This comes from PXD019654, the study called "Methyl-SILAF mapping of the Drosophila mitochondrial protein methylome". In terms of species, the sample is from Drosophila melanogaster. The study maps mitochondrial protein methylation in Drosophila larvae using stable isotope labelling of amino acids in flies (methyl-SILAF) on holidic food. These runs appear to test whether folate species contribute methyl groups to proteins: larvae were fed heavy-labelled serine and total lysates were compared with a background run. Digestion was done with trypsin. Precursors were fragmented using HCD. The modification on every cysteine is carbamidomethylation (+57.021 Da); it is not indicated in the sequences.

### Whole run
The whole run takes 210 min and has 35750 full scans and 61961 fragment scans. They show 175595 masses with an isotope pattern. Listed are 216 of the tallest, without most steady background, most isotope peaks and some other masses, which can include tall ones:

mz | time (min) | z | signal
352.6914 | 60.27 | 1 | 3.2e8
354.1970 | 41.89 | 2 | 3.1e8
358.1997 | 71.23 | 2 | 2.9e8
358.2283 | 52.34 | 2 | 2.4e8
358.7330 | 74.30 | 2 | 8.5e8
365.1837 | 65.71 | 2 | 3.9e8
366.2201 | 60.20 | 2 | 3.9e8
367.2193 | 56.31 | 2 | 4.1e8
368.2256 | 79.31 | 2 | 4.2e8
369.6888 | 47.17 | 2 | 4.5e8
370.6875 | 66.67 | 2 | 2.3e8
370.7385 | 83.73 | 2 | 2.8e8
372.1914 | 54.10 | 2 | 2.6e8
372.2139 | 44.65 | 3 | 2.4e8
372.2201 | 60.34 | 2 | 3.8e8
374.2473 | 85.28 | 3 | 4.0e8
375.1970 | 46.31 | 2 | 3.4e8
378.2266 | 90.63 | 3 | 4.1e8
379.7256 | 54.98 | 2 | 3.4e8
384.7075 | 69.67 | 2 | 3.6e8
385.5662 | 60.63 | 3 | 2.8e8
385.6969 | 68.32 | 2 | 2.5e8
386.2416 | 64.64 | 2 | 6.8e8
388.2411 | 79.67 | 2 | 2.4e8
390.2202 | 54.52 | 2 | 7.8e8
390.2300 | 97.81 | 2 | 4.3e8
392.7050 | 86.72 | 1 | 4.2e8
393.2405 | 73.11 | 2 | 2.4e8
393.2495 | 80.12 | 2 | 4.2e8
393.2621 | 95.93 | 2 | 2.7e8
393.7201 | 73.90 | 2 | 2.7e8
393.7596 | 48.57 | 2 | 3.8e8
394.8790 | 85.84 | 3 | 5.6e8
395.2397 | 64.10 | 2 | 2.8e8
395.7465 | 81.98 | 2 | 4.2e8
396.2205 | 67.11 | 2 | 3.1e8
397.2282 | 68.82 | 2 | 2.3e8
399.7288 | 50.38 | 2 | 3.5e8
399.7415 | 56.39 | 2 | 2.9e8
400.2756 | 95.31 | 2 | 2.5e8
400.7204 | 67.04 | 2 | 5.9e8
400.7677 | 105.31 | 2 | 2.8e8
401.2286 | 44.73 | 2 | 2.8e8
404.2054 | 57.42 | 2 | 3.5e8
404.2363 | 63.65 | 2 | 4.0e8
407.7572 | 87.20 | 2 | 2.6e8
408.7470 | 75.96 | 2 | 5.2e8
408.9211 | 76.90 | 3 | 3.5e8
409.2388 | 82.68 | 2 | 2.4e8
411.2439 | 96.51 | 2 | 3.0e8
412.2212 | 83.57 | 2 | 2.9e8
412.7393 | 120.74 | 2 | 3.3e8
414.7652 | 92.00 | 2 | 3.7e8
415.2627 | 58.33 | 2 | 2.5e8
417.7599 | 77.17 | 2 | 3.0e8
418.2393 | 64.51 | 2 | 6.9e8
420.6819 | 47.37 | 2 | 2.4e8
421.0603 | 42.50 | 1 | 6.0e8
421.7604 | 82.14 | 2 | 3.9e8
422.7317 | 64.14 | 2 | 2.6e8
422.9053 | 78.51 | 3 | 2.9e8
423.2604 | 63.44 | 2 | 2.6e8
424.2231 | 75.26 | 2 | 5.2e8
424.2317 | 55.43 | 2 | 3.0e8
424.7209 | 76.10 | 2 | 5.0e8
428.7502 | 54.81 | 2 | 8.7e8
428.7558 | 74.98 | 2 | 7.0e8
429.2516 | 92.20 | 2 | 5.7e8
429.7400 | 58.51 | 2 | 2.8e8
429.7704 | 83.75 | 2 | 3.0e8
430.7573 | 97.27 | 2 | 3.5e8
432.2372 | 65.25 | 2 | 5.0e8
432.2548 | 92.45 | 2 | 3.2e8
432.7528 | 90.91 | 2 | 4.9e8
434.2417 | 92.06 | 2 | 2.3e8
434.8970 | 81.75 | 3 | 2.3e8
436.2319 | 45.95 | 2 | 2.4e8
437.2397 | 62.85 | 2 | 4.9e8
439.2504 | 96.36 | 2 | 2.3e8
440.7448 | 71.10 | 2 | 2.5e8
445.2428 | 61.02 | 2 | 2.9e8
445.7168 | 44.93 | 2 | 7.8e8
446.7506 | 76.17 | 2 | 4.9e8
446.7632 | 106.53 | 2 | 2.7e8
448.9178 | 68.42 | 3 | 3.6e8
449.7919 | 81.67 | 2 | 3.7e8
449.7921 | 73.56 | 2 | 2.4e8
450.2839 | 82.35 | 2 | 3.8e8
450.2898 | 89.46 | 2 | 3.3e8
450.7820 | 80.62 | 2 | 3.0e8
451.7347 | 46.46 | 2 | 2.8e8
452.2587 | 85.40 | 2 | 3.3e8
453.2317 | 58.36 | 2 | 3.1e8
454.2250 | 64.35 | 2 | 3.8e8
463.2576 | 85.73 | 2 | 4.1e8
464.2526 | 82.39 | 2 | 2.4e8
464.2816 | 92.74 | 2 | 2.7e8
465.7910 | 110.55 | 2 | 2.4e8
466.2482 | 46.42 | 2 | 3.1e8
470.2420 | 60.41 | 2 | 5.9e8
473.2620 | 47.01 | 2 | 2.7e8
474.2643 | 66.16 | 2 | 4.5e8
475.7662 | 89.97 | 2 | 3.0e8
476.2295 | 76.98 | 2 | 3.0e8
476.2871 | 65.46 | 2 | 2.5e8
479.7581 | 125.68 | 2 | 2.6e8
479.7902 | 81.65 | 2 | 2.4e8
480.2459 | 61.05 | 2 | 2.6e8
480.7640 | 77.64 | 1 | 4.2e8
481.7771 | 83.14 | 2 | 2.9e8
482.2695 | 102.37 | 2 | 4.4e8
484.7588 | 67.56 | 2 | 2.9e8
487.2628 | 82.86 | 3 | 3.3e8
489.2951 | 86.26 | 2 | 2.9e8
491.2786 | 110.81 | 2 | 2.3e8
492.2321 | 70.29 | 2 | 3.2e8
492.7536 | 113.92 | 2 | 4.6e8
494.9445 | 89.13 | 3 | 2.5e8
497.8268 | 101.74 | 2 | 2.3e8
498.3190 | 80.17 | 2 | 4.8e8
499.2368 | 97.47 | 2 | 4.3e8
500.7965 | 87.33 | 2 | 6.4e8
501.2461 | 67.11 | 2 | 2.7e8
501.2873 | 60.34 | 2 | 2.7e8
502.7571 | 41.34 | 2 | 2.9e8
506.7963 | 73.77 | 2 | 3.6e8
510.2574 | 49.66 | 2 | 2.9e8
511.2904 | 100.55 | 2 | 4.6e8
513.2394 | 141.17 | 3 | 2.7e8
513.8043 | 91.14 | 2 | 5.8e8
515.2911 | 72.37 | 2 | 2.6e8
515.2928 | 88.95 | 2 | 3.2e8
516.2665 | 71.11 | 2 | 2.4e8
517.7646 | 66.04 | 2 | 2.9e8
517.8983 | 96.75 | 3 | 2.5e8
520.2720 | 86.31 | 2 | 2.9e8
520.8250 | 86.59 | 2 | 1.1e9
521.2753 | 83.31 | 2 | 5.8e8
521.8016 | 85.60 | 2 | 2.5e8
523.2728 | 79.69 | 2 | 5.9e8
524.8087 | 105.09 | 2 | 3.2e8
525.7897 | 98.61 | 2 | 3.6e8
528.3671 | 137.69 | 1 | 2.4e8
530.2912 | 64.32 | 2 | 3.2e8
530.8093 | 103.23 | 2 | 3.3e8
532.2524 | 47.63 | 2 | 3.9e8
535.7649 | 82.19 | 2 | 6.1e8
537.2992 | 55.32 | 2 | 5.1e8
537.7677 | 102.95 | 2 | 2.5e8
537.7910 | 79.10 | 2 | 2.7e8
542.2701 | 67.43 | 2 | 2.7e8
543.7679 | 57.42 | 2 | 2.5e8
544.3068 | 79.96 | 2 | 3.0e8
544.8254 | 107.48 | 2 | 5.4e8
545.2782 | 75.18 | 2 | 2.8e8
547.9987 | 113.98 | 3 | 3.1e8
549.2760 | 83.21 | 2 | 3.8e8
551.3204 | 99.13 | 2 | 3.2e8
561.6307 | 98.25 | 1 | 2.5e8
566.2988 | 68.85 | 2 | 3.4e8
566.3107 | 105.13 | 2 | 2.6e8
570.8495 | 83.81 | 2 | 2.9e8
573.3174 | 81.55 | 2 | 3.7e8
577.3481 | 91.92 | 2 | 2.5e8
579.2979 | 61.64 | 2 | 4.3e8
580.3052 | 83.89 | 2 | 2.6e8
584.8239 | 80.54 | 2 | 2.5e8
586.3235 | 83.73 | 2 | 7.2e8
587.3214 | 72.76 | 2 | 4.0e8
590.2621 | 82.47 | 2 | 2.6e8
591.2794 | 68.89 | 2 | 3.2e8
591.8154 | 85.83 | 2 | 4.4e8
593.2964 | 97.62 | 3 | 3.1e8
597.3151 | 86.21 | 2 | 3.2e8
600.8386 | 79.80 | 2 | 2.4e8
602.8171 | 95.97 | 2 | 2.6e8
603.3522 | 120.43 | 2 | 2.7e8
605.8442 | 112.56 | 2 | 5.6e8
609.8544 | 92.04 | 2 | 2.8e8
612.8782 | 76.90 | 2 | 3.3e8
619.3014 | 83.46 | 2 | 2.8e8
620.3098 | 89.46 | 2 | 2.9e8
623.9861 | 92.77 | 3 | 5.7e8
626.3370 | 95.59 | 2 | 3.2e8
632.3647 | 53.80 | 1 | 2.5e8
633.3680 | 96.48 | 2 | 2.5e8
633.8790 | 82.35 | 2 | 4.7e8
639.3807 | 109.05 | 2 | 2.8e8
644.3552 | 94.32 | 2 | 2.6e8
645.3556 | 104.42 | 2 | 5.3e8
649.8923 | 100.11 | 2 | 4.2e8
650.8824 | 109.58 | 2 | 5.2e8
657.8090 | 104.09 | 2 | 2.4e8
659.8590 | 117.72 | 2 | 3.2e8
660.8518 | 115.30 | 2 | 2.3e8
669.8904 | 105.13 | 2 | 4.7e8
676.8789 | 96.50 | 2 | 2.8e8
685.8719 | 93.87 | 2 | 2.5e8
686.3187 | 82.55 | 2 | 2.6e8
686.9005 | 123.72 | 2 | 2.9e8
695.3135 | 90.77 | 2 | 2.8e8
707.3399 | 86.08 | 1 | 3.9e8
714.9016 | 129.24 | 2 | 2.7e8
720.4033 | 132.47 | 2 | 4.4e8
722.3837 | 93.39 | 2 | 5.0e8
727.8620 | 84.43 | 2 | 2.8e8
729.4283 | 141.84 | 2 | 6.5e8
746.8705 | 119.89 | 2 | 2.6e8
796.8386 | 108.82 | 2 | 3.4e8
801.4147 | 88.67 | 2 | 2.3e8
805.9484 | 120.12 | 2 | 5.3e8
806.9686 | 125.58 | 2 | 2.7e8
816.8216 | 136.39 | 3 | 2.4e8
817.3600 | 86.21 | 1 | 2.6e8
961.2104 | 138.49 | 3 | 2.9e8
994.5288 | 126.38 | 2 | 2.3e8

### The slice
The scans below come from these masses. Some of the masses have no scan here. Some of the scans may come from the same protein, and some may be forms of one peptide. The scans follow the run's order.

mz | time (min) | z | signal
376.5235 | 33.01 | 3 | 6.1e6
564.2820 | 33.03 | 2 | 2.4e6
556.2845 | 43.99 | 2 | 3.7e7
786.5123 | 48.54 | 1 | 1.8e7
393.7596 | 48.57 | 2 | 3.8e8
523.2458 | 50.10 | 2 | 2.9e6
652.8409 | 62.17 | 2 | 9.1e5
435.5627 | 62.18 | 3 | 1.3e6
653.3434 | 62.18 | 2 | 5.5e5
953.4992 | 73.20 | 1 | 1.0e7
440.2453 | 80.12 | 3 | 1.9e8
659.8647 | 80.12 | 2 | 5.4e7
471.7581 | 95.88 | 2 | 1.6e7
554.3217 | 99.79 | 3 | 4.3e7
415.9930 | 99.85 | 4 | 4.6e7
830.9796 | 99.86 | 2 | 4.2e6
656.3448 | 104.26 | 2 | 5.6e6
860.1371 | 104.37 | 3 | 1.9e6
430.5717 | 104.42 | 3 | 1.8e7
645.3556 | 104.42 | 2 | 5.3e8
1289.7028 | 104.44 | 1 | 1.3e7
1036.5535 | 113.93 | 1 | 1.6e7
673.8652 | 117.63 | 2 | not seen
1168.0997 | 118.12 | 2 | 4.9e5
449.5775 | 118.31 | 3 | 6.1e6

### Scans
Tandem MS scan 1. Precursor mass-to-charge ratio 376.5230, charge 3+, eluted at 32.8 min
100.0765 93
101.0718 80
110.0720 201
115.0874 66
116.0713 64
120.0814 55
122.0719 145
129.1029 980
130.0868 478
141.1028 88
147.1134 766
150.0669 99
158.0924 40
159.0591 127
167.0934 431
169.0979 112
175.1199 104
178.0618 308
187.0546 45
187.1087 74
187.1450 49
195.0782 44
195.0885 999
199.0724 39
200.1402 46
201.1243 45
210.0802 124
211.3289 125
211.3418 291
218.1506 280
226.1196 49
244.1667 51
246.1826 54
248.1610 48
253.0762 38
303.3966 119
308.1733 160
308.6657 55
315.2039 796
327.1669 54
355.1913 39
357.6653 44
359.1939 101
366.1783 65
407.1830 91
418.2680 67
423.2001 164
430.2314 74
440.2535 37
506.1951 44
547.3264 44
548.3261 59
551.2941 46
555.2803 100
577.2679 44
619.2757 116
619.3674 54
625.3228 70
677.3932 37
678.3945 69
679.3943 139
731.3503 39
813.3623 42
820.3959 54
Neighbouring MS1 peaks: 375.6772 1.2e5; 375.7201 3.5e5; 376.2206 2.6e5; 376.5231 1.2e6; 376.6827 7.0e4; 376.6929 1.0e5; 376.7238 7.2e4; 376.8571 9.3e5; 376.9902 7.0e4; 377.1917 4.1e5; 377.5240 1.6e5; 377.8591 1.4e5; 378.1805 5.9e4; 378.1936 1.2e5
Top hit: GHLDKM(ox)DPAK
Chance of being right: 99%
Protein: ATP synthase subunit alpha, mitochondrial (blw, P35381)
Annotation: 110.0720 (imm(H)), 129.1029 (y1-H2O), 130.0868 (y1-NH3), 141.1028 (int PA-CO), 147.1134 (y1), 167.0934 (a2), 169.0979 (int PA), 195.0885 (b2), 200.1402 (y2-H2O), 201.1243 (y2-NH3), 218.1506 (y2), 308.1733 (b3), 315.2039 (y3), 355.1913 (precursor-CH4SO+++), 366.1783 (int HLD), 407.1830 (b7++), 423.2001 (b4), 430.2314 (y4), 506.1951 (int DKM(ox)D), 551.2941 (b5), 577.2679 (y5), 813.3623 (b7), 820.3959 (y7)

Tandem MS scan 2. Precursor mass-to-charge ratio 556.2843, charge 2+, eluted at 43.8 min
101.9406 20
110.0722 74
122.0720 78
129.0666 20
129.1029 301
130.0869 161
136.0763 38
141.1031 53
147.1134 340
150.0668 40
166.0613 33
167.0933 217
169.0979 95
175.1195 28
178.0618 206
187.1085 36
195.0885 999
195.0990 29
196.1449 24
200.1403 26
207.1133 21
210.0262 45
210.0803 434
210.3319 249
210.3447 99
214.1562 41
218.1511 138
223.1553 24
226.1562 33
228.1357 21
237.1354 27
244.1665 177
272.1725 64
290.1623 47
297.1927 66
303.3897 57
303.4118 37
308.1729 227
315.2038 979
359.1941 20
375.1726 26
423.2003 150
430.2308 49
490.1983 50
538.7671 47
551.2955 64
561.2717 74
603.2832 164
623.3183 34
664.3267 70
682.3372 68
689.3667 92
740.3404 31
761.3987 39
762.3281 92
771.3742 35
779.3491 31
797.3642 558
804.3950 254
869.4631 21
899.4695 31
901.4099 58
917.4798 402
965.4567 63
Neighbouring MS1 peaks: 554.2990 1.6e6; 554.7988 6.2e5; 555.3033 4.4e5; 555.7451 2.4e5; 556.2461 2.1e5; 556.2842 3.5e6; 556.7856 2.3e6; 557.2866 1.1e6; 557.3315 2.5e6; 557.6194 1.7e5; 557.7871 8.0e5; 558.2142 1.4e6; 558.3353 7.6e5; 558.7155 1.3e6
Against scan 1, the neutral mass is about 15.99 Da lighter. Shared peaks include scan 1's b2, b3, b4, b5, y1, y2, y3 and y4. Moved by the same mass: that scan's b7 to 797.3642, y5 to 561.2717, y7 to 804.3950.
Top hit: GHLDKMDPAK
Chance of being right: 99%
Protein: ATP synthase subunit alpha, mitochondrial (blw, P35381)
Annotation: 110.0722 (imm(H)), 129.1029 (y1-H2O), 130.0869 (y1-NH3), 141.1031 (int PA-CO), 147.1134 (y1), 167.0933 (a2), 169.0979 (int PA), 195.0885 (b2), 200.1403 (y2-H2O), 218.1511 (y2), 290.1623 (b3-H2O), 297.1927 (y3-H2O), 308.1729 (b3), 315.2038 (y3), 375.1726 (int DKM), 423.2003 (b4), 430.2308 (y4), 490.1983 (int DKMD), 551.2955 (b5), 561.2717 (y5), 664.3267 (b6-H2O), 682.3372 (b6), 689.3667 (y6), 779.3491 (b7-H2O), 797.3642 (b7), 804.3950 (y7), 899.4695 (y8-H2O), 917.4798 (y8), 965.4567 (b9)

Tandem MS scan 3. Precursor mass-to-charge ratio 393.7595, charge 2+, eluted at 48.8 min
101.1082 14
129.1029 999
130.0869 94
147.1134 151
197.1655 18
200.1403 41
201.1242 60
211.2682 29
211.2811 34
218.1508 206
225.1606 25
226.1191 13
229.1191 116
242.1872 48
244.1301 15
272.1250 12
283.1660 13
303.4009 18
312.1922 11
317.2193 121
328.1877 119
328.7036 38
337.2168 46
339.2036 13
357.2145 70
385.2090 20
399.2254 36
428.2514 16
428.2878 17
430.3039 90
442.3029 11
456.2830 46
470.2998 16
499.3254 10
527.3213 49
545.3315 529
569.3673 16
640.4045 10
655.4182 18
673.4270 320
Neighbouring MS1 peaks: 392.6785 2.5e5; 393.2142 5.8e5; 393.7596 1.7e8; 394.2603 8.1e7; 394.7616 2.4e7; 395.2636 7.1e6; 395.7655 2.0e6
Top hit: LKDIVAK
Chance of being right: 99%
Protein: ATP synthase subunit alpha, mitochondrial (blw, P35381)
Annotation: 101.1082 (imm(K)), 129.1029 (y1-H2O), 130.0869 (y1-NH3), 147.1134 (y1), 200.1403 (y2-H2O), 201.1242 (y2-NH3), 218.1508 (y2), 225.1606 (b2-NH3), 229.1191 (int DI), 242.1872 (b2), 244.1301 (int KD), 312.1922 (b6-NH3++), 317.2193 (y3), 328.1877 (int DIV), 328.7036 (y6-NH3++), 337.2168 (y6++), 339.2036 (b3-H2O), 357.2145 (b3), 399.2254 (int DIVA), 430.3039 (y4), 442.3029 (a4), 456.2830 (int KDIV), 470.2998 (b4), 527.3213 (y5-H2O), 545.3315 (y5), 569.3673 (b5), 640.4045 (b6), 655.4182 (y6-H2O), 673.4270 (y6)

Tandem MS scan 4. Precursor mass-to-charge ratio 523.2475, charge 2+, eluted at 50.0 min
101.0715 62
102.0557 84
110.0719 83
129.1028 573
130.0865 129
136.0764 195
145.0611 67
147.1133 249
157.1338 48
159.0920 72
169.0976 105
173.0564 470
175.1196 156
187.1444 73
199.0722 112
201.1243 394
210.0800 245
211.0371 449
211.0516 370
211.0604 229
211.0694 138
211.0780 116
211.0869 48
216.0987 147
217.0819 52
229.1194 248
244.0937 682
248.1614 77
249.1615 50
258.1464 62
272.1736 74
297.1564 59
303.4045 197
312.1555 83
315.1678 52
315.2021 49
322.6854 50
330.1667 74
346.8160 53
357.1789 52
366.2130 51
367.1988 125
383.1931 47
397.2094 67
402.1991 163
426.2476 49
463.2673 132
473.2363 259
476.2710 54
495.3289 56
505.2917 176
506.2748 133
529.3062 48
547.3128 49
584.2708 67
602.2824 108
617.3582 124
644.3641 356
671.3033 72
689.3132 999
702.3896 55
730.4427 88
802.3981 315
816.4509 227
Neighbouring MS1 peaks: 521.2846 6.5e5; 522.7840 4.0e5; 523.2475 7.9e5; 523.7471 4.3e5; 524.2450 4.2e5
Top hit: DGAISEASD(-h2o)AK
Chance of being right: 85%
Protein: ATP synthase subunit alpha, mitochondrial (blw, P35381)
Annotation: 102.0557 (imm(E)), 129.1028 (y1-H2O), 130.0865 (y1-NH3), 145.0611 (a2), 147.1133 (y1), 173.0564 (b2), 199.0722 (int SE-H2O), 201.1243 (y2-NH3), 216.0987 (a3), 217.0819 (int SE), 244.0937 (b3), 297.1564 (y3-H2O), 312.1555 (int ISE-H2O), 315.1678 (y3), 330.1667 (int ISE), 357.1789 (b4), 402.1991 (y4), 473.2363 (y5), 584.2708 (y6-H2O), 602.2824 (y6), 671.3033 (y7-H2O), 689.3132 (y7), 802.3981 (y8)

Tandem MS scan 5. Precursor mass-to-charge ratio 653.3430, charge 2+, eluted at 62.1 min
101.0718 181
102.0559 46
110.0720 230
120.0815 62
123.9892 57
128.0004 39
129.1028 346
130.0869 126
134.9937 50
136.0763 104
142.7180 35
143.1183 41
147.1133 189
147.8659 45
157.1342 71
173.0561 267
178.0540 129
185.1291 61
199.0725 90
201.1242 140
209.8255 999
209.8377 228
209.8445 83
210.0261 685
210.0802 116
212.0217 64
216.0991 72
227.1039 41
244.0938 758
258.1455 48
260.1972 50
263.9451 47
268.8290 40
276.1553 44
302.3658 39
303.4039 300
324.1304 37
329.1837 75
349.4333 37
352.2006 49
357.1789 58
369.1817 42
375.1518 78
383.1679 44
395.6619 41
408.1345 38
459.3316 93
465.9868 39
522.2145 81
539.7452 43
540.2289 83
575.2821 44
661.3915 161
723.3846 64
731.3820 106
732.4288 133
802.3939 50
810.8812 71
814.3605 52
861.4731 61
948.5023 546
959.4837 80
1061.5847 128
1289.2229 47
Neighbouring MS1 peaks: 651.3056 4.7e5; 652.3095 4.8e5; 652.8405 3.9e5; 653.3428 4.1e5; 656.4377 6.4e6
Top hit: DGAISEASDAKLK with an M+1 precursor
Chance of being right: 99%
Protein: ATP synthase subunit alpha, mitochondrial (blw, P35381)
Annotation: 102.0559 (imm(E)), 129.1028 (y1-H2O), 130.0869 (y1-NH3), 147.1133 (y1), 173.0561 (b2), 216.0991 (a3), 244.0938 (b3), 260.1972 (y2), 329.1837 (a4), 357.1789 (b4), 375.1518 (int SEAS), 459.3316 (y4), 661.3915 (y6), 732.4288 (y7), 861.4731 (y8), 948.5023 (y9), 1061.5847 (y10)

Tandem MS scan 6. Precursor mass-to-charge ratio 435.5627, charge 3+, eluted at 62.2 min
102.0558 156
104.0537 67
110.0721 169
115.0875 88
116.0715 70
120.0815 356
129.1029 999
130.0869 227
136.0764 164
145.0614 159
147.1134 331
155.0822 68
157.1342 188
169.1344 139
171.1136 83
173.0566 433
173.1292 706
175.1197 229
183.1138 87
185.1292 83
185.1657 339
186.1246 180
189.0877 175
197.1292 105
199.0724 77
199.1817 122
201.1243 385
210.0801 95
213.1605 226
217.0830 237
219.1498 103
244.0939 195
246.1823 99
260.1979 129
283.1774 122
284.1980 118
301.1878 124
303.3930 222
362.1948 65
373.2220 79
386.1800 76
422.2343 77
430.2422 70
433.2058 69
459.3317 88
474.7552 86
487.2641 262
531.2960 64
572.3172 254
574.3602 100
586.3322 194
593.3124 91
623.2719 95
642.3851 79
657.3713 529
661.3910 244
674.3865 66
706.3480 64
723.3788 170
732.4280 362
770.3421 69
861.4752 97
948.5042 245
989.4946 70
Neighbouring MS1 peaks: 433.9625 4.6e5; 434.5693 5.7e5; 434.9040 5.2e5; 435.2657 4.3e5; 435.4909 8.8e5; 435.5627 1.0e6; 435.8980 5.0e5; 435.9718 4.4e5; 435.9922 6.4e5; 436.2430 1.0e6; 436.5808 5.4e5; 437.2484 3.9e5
Relative to scan 4, the neutral mass is about 259.19 Da heavier. Recurring here: scan 4's b2, b3 and y1. Moved by the same mass: that scan's y3 to 574.3602 (y5 here), y4 to 661.3910 (y6 here), y5 to 732.4280 (y7 here), y6 to 861.4752 (y8 here), y7 to 948.5042 (y9 here).
Top hit: DGAISEASDAKLK
Chance of being right: 99%
Protein: ATP synthase subunit alpha, mitochondrial (blw, P35381)
Annotation: 102.0558 (imm(E)), 129.1029 (y1-H2O), 130.0869 (y1-NH3), 145.0614 (a2), 147.1134 (y1), 173.0566 (b2), 244.0939 (b3), 260.1979 (y2), 422.2343 (y8-H2O++), 459.3317 (y4), 474.7552 (y9++), 531.2960 (y10++), 574.3602 (y5), 661.3910 (y6), 732.4280 (y7), 861.4752 (y8), 948.5042 (y9)

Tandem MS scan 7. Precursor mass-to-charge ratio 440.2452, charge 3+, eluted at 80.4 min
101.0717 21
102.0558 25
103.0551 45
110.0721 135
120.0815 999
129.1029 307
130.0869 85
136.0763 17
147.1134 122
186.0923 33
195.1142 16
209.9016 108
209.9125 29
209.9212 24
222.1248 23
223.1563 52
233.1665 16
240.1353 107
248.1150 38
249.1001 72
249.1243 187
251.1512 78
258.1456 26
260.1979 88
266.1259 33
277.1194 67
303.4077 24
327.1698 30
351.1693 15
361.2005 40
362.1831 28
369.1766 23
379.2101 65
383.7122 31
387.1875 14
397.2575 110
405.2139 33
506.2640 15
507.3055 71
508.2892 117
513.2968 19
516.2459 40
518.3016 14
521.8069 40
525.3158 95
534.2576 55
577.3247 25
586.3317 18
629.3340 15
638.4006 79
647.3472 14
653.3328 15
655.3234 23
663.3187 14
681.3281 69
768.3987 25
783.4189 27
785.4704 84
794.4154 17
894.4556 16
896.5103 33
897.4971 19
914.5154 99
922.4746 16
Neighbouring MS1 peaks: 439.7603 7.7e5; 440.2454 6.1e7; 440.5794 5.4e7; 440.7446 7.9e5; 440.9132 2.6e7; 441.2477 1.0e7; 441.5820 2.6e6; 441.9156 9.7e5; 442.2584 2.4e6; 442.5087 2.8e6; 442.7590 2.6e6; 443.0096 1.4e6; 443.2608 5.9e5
Top hit: FEKEFLQHIK
Chance of being right: 99%
Protein: ATP synthase subunit alpha, mitochondrial (blw, P35381)
Annotation: 101.0717 (imm(Q)), 102.0558 (imm(E)), 110.0721 (imm(H)), 120.0815 (imm(F)), 129.1029 (y1-H2O), 130.0869 (y1-NH3), 147.1134 (y1), 223.1563 (int HI-CO), 240.1353 (int EK-H2O), 249.1243 (a2), 251.1512 (int HI), 258.1456 (int EK), 260.1979 (y2), 266.1259 (int QH), 277.1194 (b2), 369.1766 (int EKE-H2O), 379.2101 (int LQH), 387.1875 (int EKE), 397.2575 (y3), 405.2139 (b3), 506.2640 (a4), 507.3055 (y4-H2O), 508.2892 (y4-NH3), 513.2968 (y8-NH3++), 516.2459 (b4-H2O), 518.3016 (int KEFL), 521.8069 (y8++), 525.3158 (y4), 534.2576 (b4), 577.3247 (y9-H2O++), 586.3317 (y9++), 638.4006 (y5), 653.3328 (a5), 663.3187 (b5-H2O), 681.3281 (b5), 785.4704 (y6), 794.4154 (b6), 896.5103 (y7-H2O), 914.5154 (y7), 922.4746 (b7)

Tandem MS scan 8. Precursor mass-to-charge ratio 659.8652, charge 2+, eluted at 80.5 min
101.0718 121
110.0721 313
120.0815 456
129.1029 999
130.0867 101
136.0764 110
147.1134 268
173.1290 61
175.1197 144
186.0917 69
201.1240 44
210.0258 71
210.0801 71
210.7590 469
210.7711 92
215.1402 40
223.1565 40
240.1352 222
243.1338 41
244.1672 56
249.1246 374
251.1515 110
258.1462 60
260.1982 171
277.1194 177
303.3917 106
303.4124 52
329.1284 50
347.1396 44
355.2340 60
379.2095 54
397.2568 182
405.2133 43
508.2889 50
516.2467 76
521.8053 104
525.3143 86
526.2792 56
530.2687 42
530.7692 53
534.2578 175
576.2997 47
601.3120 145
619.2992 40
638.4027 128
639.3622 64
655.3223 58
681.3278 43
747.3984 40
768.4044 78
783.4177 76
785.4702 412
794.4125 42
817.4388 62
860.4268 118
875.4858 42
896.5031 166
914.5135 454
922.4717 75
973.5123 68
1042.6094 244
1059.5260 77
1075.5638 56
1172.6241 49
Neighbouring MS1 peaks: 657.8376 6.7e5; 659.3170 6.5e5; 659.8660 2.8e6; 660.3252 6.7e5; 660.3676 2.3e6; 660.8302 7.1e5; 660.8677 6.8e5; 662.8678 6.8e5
Same neutral mass as scan 7, at another charge and at about the same time. Recurring here: that scan's y1, y2, y3, y4, y5, y6, y7 and y8++.
Top hit: FEKEFLQHIK
Chance of being right: 99%
Protein: ATP synthase subunit alpha, mitochondrial (blw, P35381)
Annotation: 101.0718 (imm(Q)), 110.0721 (imm(H)), 120.0815 (imm(F)), 129.1029 (y1-H2O), 130.0867 (y1-NH3), 147.1134 (y1), 223.1565 (int HI-CO), 240.1352 (int EK-H2O), 249.1246 (a2), 251.1515 (int HI), 258.1462 (int EK), 260.1982 (y2), 277.1194 (b2), 379.2095 (int LQH), 397.2568 (y3), 405.2133 (b3), 508.2889 (y4-NH3), 516.2467 (b4-H2O), 521.8053 (y8++), 525.3143 (y4), 526.2792 (int FLQH), 530.2687 (b8++), 530.7692 (b8++ iso1), 534.2578 (b4), 638.4027 (y5), 681.3278 (b5), 785.4702 (y6), 794.4125 (b6), 896.5031 (y7-H2O), 914.5135 (y7), 922.4717 (b7), 1042.6094 (y8), 1059.5260 (b8), 1172.6241 (b9)

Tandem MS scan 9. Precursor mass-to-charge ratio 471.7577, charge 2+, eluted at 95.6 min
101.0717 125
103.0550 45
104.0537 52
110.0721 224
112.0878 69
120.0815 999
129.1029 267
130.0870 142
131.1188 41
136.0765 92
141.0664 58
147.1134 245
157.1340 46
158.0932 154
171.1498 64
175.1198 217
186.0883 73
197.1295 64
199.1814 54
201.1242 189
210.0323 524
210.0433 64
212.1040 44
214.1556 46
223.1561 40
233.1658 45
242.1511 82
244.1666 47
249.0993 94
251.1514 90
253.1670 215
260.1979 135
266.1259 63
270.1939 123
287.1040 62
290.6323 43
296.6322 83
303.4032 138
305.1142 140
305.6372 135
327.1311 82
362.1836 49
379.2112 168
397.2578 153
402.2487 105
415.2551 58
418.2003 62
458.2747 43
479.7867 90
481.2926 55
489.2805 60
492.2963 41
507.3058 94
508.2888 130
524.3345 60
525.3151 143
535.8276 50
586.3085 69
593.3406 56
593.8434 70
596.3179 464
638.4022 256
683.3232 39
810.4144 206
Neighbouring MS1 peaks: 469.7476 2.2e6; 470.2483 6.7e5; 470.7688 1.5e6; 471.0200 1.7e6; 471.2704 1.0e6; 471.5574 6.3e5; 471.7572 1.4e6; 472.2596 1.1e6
Compared with scan 7, this peptide measures about 376.21 Da lighter. Recurring here: scan 7's y1, y2, y3, y4 and y5. Shifted by that mass: scan 7's b5 to 305.1142 (b2 here), b6 to 418.2003 (b3 here).
Top hit: (fo)-EFLQHIK
Chance of being right: 85%
Protein: ATP synthase subunit alpha, mitochondrial (blw, P35381)
Annotation: 101.0717 (imm(Q)), 110.0721 (imm(H)), 120.0815 (imm(F)), 129.1029 (y1-H2O), 130.0870 (y1-NH3), 147.1134 (y1), 260.1979 (y2), 287.1040 (b2-H2O), 305.1142 (b2), 379.2112 (int LQH), 397.2578 (y3), 418.2003 (b3), 492.2963 (int LQHI), 507.3058 (y4-H2O), 508.2888 (y4-NH3), 525.3151 (y4), 638.4022 (y5), 683.3232 (b5)

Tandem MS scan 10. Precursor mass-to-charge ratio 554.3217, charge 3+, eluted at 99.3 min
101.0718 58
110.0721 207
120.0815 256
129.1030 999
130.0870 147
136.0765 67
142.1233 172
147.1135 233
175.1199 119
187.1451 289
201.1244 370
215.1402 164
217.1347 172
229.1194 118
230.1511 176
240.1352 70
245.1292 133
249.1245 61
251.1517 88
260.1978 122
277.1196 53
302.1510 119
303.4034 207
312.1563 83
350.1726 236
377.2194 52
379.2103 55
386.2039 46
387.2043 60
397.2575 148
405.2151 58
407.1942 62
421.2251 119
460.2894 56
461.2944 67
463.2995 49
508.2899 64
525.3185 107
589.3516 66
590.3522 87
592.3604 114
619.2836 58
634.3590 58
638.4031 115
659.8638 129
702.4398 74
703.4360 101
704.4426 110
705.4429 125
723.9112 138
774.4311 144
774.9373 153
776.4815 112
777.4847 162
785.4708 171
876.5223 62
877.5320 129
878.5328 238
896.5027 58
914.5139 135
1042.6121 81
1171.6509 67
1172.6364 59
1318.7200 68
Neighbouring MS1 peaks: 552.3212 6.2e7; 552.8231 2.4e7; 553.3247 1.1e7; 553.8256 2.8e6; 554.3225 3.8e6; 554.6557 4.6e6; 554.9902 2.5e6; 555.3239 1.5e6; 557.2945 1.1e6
Relative to scan 8, the neutral mass is about 342.23 Da heavier. Shared peaks include that scan's y1, y2, y3, y4, y5, y6, y7 and y8.
Top hit: ITKFEKEFLQHIK
Chance of being right: 99%
Protein: ATP synthase subunit alpha, mitochondrial (blw, P35381)
Annotation: 101.0718 (imm(Q)), 110.0721 (imm(H)), 120.0815 (imm(F)), 129.1030 (y1-H2O), 130.0870 (y1-NH3), 147.1135 (y1), 187.1451 (a2), 215.1402 (b2), 260.1978 (y2), 377.2194 (int TKF), 379.2103 (int LQH), 387.2043 (int KFE-H2O), 397.2575 (y3), 405.2151 (int KFE), 508.2899 (y4-NH3), 525.3185 (y4), 638.4031 (y5), 659.8638 (y10++), 723.9112 (y11++), 774.4311 (y12++), 774.9373 (y12++ iso1), 785.4708 (y6), 896.5027 (y7-H2O), 914.5139 (y7), 1042.6121 (y8), 1171.6509 (y9), 1318.7200 (y10)

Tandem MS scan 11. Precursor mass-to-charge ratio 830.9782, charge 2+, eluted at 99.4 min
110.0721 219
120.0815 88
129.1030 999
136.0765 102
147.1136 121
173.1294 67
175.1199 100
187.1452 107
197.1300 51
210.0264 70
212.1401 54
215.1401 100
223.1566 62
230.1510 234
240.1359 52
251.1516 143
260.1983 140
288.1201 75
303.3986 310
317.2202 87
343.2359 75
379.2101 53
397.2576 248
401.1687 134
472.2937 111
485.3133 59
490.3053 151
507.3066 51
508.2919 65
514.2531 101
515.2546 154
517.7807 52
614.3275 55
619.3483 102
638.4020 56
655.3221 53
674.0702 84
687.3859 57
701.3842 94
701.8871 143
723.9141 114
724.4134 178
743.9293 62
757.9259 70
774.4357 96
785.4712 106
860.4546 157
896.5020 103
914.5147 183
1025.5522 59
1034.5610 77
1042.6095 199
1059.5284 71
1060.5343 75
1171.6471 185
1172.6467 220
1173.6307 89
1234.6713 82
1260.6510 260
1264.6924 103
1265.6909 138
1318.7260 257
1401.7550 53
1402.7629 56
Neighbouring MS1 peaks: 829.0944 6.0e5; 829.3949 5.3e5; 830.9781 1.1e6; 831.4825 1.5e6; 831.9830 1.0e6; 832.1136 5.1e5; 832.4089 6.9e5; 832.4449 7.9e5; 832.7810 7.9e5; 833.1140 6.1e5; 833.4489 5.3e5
The same neutral mass as scan 10, in a different charge state and at about the same time. Shared peaks include scan 10's y5, y6, y7, y8, y9, y10, y11++ and y12++.
Top hit: ITKFEKEFLQHIK
Chance of being right: 99%
Protein: ATP synthase subunit alpha, mitochondrial (blw, P35381)
Annotation: 110.0721 (imm(H)), 120.0815 (imm(F)), 129.1030 (y1-H2O), 147.1136 (y1), 187.1452 (a2), 197.1300 (b2-H2O), 215.1401 (b2), 260.1983 (y2), 343.2359 (b3), 379.2101 (int LQH), 397.2576 (y3), 472.2937 (b4-H2O), 490.3053 (b4), 507.3066 (y4-H2O), 508.2919 (y4-NH3), 619.3483 (b5), 638.4020 (y5), 701.3842 (b11++), 701.8871 (b11++ iso1), 723.9141 (y11++), 724.4134 (y11++ iso1), 757.9259 (b12++), 774.4357 (y12++), 785.4712 (y6), 896.5020 (y7-H2O), 914.5147 (y7), 1042.6095 (y8), 1171.6471 (y9), 1172.6467 (y9 iso1), 1264.6924 (b10), 1265.6909 (b10 iso1), 1318.7260 (y10), 1401.7550 (b11), 1402.7629 (b11 iso1)

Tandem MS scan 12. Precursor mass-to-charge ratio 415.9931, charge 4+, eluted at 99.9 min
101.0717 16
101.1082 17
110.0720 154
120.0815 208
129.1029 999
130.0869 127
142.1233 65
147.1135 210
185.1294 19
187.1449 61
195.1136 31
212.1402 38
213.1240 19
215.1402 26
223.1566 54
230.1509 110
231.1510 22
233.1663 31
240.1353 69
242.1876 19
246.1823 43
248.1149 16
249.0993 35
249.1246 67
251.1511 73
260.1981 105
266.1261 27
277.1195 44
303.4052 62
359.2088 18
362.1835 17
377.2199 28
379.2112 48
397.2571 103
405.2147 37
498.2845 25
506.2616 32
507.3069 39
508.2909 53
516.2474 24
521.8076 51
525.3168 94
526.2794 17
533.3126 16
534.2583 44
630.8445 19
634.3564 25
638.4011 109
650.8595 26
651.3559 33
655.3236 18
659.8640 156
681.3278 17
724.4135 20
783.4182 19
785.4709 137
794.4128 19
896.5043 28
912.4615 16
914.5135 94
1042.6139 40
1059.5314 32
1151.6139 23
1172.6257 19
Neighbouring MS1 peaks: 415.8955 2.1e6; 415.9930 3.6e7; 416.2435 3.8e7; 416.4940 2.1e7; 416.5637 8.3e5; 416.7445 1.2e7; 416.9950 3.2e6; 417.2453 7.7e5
Same neutral mass as scan 10, in a different charge state. Shared peaks include scan 10's y2, y3, y4, y5, y6, y7, y8 and y10++.
Top hit: ITKFEKEFLQHIK
Chance of being right: 99%
Protein: ATP synthase subunit alpha, mitochondrial (blw, P35381)
Annotation: 101.0717 (imm(Q)), 101.1082 (imm(K)), 110.0720 (imm(H)), 120.0815 (imm(F)), 129.1029 (y1-H2O), 130.0869 (y1-NH3), 147.1135 (y1), 187.1449 (a2), 212.1402 (int TK-H2O), 215.1402 (b2), 223.1566 (int HI-CO), 230.1509 (int TK), 242.1876 (y2-H2O), 249.1246 (int FE-CO), 251.1511 (int HI), 260.1981 (y2), 266.1261 (int QH), 277.1195 (int FE), 359.2088 (int TKF-H2O), 377.2199 (int TKF), 379.2112 (int LQH), 397.2571 (y3), 405.2147 (int KFE), 506.2616 (int TKFE), 507.3069 (y4-H2O), 508.2909 (y4-NH3), 521.8076 (y8++), 525.3168 (y4), 526.2794 (int FLQH), 533.3126 (int KFEK), 534.2583 (int FEKE), 638.4011 (y5), 650.8595 (y10-H2O++), 651.3559 (y10-NH3++), 659.8640 (y10++), 785.4709 (y6), 896.5043 (y7-H2O), 914.5135 (y7), 1042.6139 (y8)

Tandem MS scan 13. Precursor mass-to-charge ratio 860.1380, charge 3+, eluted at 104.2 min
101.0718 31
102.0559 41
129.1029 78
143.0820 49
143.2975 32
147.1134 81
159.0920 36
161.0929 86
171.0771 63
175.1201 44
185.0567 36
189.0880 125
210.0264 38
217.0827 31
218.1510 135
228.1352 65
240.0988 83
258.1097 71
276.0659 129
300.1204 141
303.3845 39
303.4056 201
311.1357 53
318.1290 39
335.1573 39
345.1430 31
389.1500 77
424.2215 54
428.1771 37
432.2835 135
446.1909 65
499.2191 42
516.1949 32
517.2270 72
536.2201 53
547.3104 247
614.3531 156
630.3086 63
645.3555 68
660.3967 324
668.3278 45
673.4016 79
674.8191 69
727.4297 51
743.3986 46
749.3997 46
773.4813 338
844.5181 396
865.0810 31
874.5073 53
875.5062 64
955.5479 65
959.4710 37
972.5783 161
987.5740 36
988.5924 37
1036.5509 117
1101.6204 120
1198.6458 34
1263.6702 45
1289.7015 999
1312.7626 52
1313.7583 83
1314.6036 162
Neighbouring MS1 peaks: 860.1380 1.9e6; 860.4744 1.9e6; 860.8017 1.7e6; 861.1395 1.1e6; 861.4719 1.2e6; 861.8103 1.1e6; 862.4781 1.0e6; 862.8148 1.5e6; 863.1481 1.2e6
Top hit: TSEQALLDTIAKDGAISEASDAKLK with an M+3 precursor
Chance of being right: 90%
Protein: ATP synthase subunit alpha, mitochondrial (blw, P35381)
Annotation: 101.0718 (imm(Q)), 102.0559 (imm(E)), 129.1029 (y1-H2O), 147.1134 (y1), 161.0929 (a2), 171.0771 (b2-H2O), 189.0880 (b2), 300.1204 (b3-H2O), 318.1290 (b3), 428.1771 (b4-H2O), 446.1909 (b4), 499.2191 (b5-H2O), 517.2270 (b5), 630.3086 (b6), 743.3986 (b7), 959.4710 (b9)

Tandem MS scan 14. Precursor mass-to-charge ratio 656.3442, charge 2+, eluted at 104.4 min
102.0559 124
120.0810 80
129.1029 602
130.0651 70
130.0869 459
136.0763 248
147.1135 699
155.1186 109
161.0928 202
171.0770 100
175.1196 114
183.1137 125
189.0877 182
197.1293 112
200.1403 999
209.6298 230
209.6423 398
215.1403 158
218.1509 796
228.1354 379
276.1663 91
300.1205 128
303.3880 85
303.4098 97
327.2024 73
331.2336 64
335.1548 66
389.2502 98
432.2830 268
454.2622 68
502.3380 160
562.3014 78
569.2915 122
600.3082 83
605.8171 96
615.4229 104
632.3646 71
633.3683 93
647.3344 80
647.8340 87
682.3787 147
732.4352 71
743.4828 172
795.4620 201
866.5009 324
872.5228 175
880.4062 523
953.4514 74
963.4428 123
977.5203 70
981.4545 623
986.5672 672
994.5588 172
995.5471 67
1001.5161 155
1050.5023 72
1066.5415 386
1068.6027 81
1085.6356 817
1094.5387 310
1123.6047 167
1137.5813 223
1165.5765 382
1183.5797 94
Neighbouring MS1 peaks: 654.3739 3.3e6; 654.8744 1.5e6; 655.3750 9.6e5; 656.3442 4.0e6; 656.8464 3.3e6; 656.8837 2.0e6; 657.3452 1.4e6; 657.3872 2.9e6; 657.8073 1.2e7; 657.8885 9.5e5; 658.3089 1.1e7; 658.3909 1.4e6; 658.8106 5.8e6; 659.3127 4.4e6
Top hit: TSEQALLDTIAK, carrying a sodium ion in place of a proton (+21.982 Da) at an undetermined site
Chance of being right: 90%
Protein: ATP synthase subunit alpha, mitochondrial (blw, P35381)
Annotation: 102.0559 (imm(E)), 129.1029 (y1-H2O), 130.0869 (y1-NH3), 147.1135 (y1), 161.0928 (a2), 171.0770 (b2-H2O), 189.0877 (b2), 197.1293 (int TI-H2O), 200.1403 (y2-H2O), 215.1403 (int TI), 218.1509 (y2), 300.1205 (b3-H2O), 331.2336 (y3), 432.2830 (y4), 562.3014 (y10++), 569.2915 (y5), 605.8171 (y11++), 647.3344 (precursor-H2O++), 647.8340 (precursor-NH3++), 682.3787 (y6), 795.4620 (y7), 866.5009 (y8), 880.4062 (b8), 963.4428 (b9-H2O), 981.4545 (b9), 994.5588 (y9), 1066.5415 (a10), 1094.5387 (b10), 1123.6047 (y10), 1137.5813 (a11), 1165.5765 (b11)

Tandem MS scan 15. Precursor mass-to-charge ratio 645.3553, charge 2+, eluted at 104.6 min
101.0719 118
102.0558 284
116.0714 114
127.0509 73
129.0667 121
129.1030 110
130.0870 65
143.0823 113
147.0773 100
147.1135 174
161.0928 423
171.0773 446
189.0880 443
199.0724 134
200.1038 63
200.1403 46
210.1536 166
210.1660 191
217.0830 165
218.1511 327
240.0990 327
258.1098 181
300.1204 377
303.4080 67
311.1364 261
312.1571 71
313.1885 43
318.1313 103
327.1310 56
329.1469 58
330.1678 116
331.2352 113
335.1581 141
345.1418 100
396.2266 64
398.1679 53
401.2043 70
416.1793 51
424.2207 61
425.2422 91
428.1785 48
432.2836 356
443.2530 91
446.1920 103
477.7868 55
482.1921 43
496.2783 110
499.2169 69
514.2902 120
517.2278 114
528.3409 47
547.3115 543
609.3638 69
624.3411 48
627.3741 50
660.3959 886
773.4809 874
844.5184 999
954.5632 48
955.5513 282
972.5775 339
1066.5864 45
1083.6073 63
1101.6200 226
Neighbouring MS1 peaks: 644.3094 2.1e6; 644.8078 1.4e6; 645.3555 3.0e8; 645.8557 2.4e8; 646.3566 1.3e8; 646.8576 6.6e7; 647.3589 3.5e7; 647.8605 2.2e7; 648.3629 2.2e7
Relative to scan 14, the neutral mass is about 21.98 Da lighter. Shared peaks include scan 14's b2, y1, y2, y3 and y4. Shifted by that mass: scan 14's y5 to 547.3115, y6 to 660.3959, y7 to 773.4809, y8 to 844.5184, y9 to 972.5775.
Top hit: TSEQALLDTIAK
Chance of being right: 99%
Protein: ATP synthase subunit alpha, mitochondrial (blw, P35381)
Annotation: 101.0719 (imm(Q)), 102.0558 (imm(E)), 129.1030 (y1-H2O), 130.0870 (y1-NH3), 147.1135 (y1), 161.0928 (a2), 171.0773 (b2-H2O), 189.0880 (b2), 199.0724 (int SE-H2O), 200.1038 (int QA), 200.1403 (y2-H2O), 217.0830 (int SE), 218.1511 (y2), 240.0990 (int EQ-H2O), 258.1098 (int EQ), 300.1204 (b3-H2O), 311.1364 (int EQA-H2O), 312.1571 (int LDT-H2O), 313.1885 (int QAL), 318.1313 (b3), 327.1310 (int SEQ-H2O), 329.1469 (int EQA), 330.1678 (int LDT), 331.2352 (y3), 345.1418 (int SEQ), 401.2043 (int DTIA), 416.1793 (int SEQA), 428.1785 (b4-H2O), 432.2836 (y4), 443.2530 (int LLDT), 446.1920 (b4), 477.7868 (y9-H2O++), 499.2169 (b5-H2O), 517.2278 (b5), 547.3115 (y5), 660.3959 (y6), 773.4809 (y7), 844.5184 (y8), 954.5632 (y9-H2O), 955.5513 (y9-NH3), 972.5775 (y9), 1083.6073 (y10-H2O), 1101.6200 (y10)

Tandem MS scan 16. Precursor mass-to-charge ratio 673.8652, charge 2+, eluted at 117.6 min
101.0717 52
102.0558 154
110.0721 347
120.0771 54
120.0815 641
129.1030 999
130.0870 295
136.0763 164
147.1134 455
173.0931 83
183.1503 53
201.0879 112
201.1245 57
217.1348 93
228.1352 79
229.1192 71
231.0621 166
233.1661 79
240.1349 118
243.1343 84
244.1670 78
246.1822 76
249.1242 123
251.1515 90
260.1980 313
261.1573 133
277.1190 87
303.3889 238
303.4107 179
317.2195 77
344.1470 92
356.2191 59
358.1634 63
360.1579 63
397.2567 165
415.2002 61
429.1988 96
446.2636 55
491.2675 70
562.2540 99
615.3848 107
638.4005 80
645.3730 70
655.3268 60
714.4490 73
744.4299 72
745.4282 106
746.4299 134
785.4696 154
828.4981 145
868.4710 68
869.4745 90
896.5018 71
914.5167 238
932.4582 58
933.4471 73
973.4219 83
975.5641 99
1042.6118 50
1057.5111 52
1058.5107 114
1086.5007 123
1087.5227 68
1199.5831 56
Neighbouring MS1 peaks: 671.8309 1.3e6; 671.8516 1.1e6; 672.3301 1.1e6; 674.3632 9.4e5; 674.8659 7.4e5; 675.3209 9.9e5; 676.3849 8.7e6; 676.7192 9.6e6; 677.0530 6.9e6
Against scan 8, the neutral mass is about 28.00 Da heavier. Shared peaks include that scan's y1, y2, y3, y5, y6, y7 and y8. Shifted by that mass: that scan's b4 to 562.2540, b8 to 1087.5227.
Top hit: (fo)-FEKEFLQHIK
Chance of being right: 90%
Protein: ATP synthase subunit alpha, mitochondrial (blw, P35381)
Annotation: 101.0717 (imm(Q)), 102.0558 (imm(E)), 110.0721 (imm(H)), 120.0815 (imm(F)), 129.1030 (y1-H2O), 130.0870 (y1-NH3), 147.1134 (y1), 260.1980 (y2), 277.1190 (a2), 397.2567 (y3), 415.2002 (b3-H2O), 562.2540 (b4), 638.4005 (y5), 785.4696 (y6), 896.5018 (y7-H2O), 914.5167 (y7), 932.4582 (b7-H2O), 933.4471 (b7-NH3), 1042.6118 (y8), 1087.5227 (b8)

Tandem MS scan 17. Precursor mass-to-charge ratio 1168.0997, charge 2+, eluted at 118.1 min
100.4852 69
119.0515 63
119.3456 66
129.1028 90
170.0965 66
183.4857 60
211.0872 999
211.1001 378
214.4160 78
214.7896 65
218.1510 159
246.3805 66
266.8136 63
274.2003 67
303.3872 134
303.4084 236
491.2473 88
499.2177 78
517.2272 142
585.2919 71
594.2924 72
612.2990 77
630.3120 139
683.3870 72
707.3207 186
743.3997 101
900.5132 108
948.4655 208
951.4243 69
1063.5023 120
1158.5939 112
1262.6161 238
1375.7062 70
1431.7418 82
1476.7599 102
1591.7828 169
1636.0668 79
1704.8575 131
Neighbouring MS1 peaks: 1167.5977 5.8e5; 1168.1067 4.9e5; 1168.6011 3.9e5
Top hit: TSEQALLDTIAKDGAISEASDAK with an M+1 precursor
Chance of being right: 99%
Protein: ATP synthase subunit alpha, mitochondrial (blw, P35381)
Annotation: 129.1028 (y1-H2O), 218.1510 (y2), 491.2473 (y5), 499.2177 (b5-H2O), 517.2272 (b5), 612.2990 (b6-H2O), 630.3120 (b6), 707.3207 (y7), 743.3997 (b7), 948.4655 (y10), 1063.5023 (y11), 1158.5939 (precursor-H2O++), 1262.6161 (y13), 1375.7062 (y14), 1476.7599 (y15), 1591.7828 (y16), 1704.8575 (y17)

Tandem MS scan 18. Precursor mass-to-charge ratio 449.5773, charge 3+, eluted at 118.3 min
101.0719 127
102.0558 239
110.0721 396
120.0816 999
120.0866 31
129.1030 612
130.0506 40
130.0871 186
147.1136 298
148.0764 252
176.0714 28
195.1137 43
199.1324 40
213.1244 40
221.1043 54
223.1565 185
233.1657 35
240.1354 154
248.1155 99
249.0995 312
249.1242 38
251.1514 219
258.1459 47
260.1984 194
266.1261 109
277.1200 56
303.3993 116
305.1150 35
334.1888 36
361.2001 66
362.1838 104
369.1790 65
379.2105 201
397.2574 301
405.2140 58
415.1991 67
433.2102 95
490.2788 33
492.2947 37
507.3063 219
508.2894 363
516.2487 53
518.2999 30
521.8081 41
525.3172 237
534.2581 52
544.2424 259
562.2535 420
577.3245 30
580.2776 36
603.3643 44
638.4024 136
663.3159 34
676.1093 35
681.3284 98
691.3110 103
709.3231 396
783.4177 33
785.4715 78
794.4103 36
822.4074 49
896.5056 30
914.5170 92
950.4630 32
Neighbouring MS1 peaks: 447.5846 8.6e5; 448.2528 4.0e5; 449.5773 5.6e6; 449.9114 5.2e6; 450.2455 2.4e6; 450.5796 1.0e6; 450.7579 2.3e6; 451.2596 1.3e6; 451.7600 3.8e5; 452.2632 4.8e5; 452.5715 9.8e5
The same neutral mass as scan 16, at another charge. Shared peaks include that scan's b4, y1, y2, y3, y5, y6 and y7.
Top hit: (fo)-FEKEFLQHIK
Chance of being right: 90%
Protein: ATP synthase subunit alpha, mitochondrial (blw, P35381)
Annotation: 101.0719 (imm(Q)), 102.0558 (imm(E)), 110.0721 (imm(H)), 120.0816 (imm(F)), 129.1030 (y1-H2O), 130.0871 (y1-NH3), 147.1136 (y1), 148.0764 (a1), 176.0714 (b1), 199.1324 (y3++), 223.1565 (int HI-CO), 240.1354 (int EK-H2O), 251.1514 (int HI), 258.1459 (int EK), 260.1984 (y2), 266.1261 (int QH), 277.1200 (a2), 305.1150 (b2), 379.2105 (int LQH), 397.2574 (y3), 405.2140 (a3), 415.1991 (b3-H2O), 433.2102 (b3), 492.2947 (int LQHI), 507.3063 (y4-H2O), 508.2894 (y4-NH3), 518.2999 (int KEFL), 521.8081 (y8++), 525.3172 (y4), 534.2581 (a4), 544.2424 (b4-H2O), 562.2535 (b4), 577.3245 (y9-H2O++), 638.4024 (y5), 681.3284 (a5), 691.3110 (b5-H2O), 709.3231 (b5), 785.4715 (y6), 794.4103 (a6), 822.4074 (b6), 896.5056 (y7-H2O), 914.5170 (y7), 950.4630 (b7)

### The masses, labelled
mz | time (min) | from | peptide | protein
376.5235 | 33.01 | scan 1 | GHLDKM(ox)DPAK | blw
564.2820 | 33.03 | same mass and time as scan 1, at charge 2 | GHLDKM(ox)DPAK | blw
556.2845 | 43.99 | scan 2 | GHLDKMDPAK | blw
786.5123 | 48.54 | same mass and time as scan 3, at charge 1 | LKDIVAK | blw
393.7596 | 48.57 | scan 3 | LKDIVAK | blw
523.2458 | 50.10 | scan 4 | DGAISEASD(-h2o)AK | blw
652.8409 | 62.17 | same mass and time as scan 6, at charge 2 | DGAISEASDAKLK | blw
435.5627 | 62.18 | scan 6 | DGAISEASDAKLK | blw
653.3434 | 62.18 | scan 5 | DGAISEASDAKLK with an M+1 precursor | blw
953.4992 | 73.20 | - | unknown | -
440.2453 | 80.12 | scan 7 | FEKEFLQHIK | blw
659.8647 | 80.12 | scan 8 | FEKEFLQHIK | blw
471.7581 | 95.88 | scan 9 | (fo)-EFLQHIK | blw
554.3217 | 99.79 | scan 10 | ITKFEKEFLQHIK | blw
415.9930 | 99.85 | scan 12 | ITKFEKEFLQHIK | blw
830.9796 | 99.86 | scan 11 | ITKFEKEFLQHIK | blw
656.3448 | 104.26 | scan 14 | TSEQALLDTIAK with a sodium ion in place of a proton (+21.982 Da); the site is not settled | blw
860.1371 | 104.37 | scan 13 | TSEQALLDTIAKDGAISEASDAKLK with an M+3 precursor | blw
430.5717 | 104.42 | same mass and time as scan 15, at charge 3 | TSEQALLDTIAK | blw
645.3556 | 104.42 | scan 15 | TSEQALLDTIAK | blw
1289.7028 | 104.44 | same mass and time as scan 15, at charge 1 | TSEQALLDTIAK | blw
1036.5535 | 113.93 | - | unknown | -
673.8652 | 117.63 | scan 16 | (fo)-FEKEFLQHIK | blw
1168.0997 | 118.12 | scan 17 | TSEQALLDTIAKDGAISEASDAK with an M+1 precursor | blw
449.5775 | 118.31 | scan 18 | (fo)-FEKEFLQHIK | blw

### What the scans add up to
- Scans 1, 2, 3, 4, 5, 6, 7, 8, 9, 10, 11, 12, 13, 14, 15, 16, 17 and 18: 10 peptides of ATP synthase subunit alpha, mitochondrial (blw, P35381). These scans cover residues 493-545 of its 552 residues.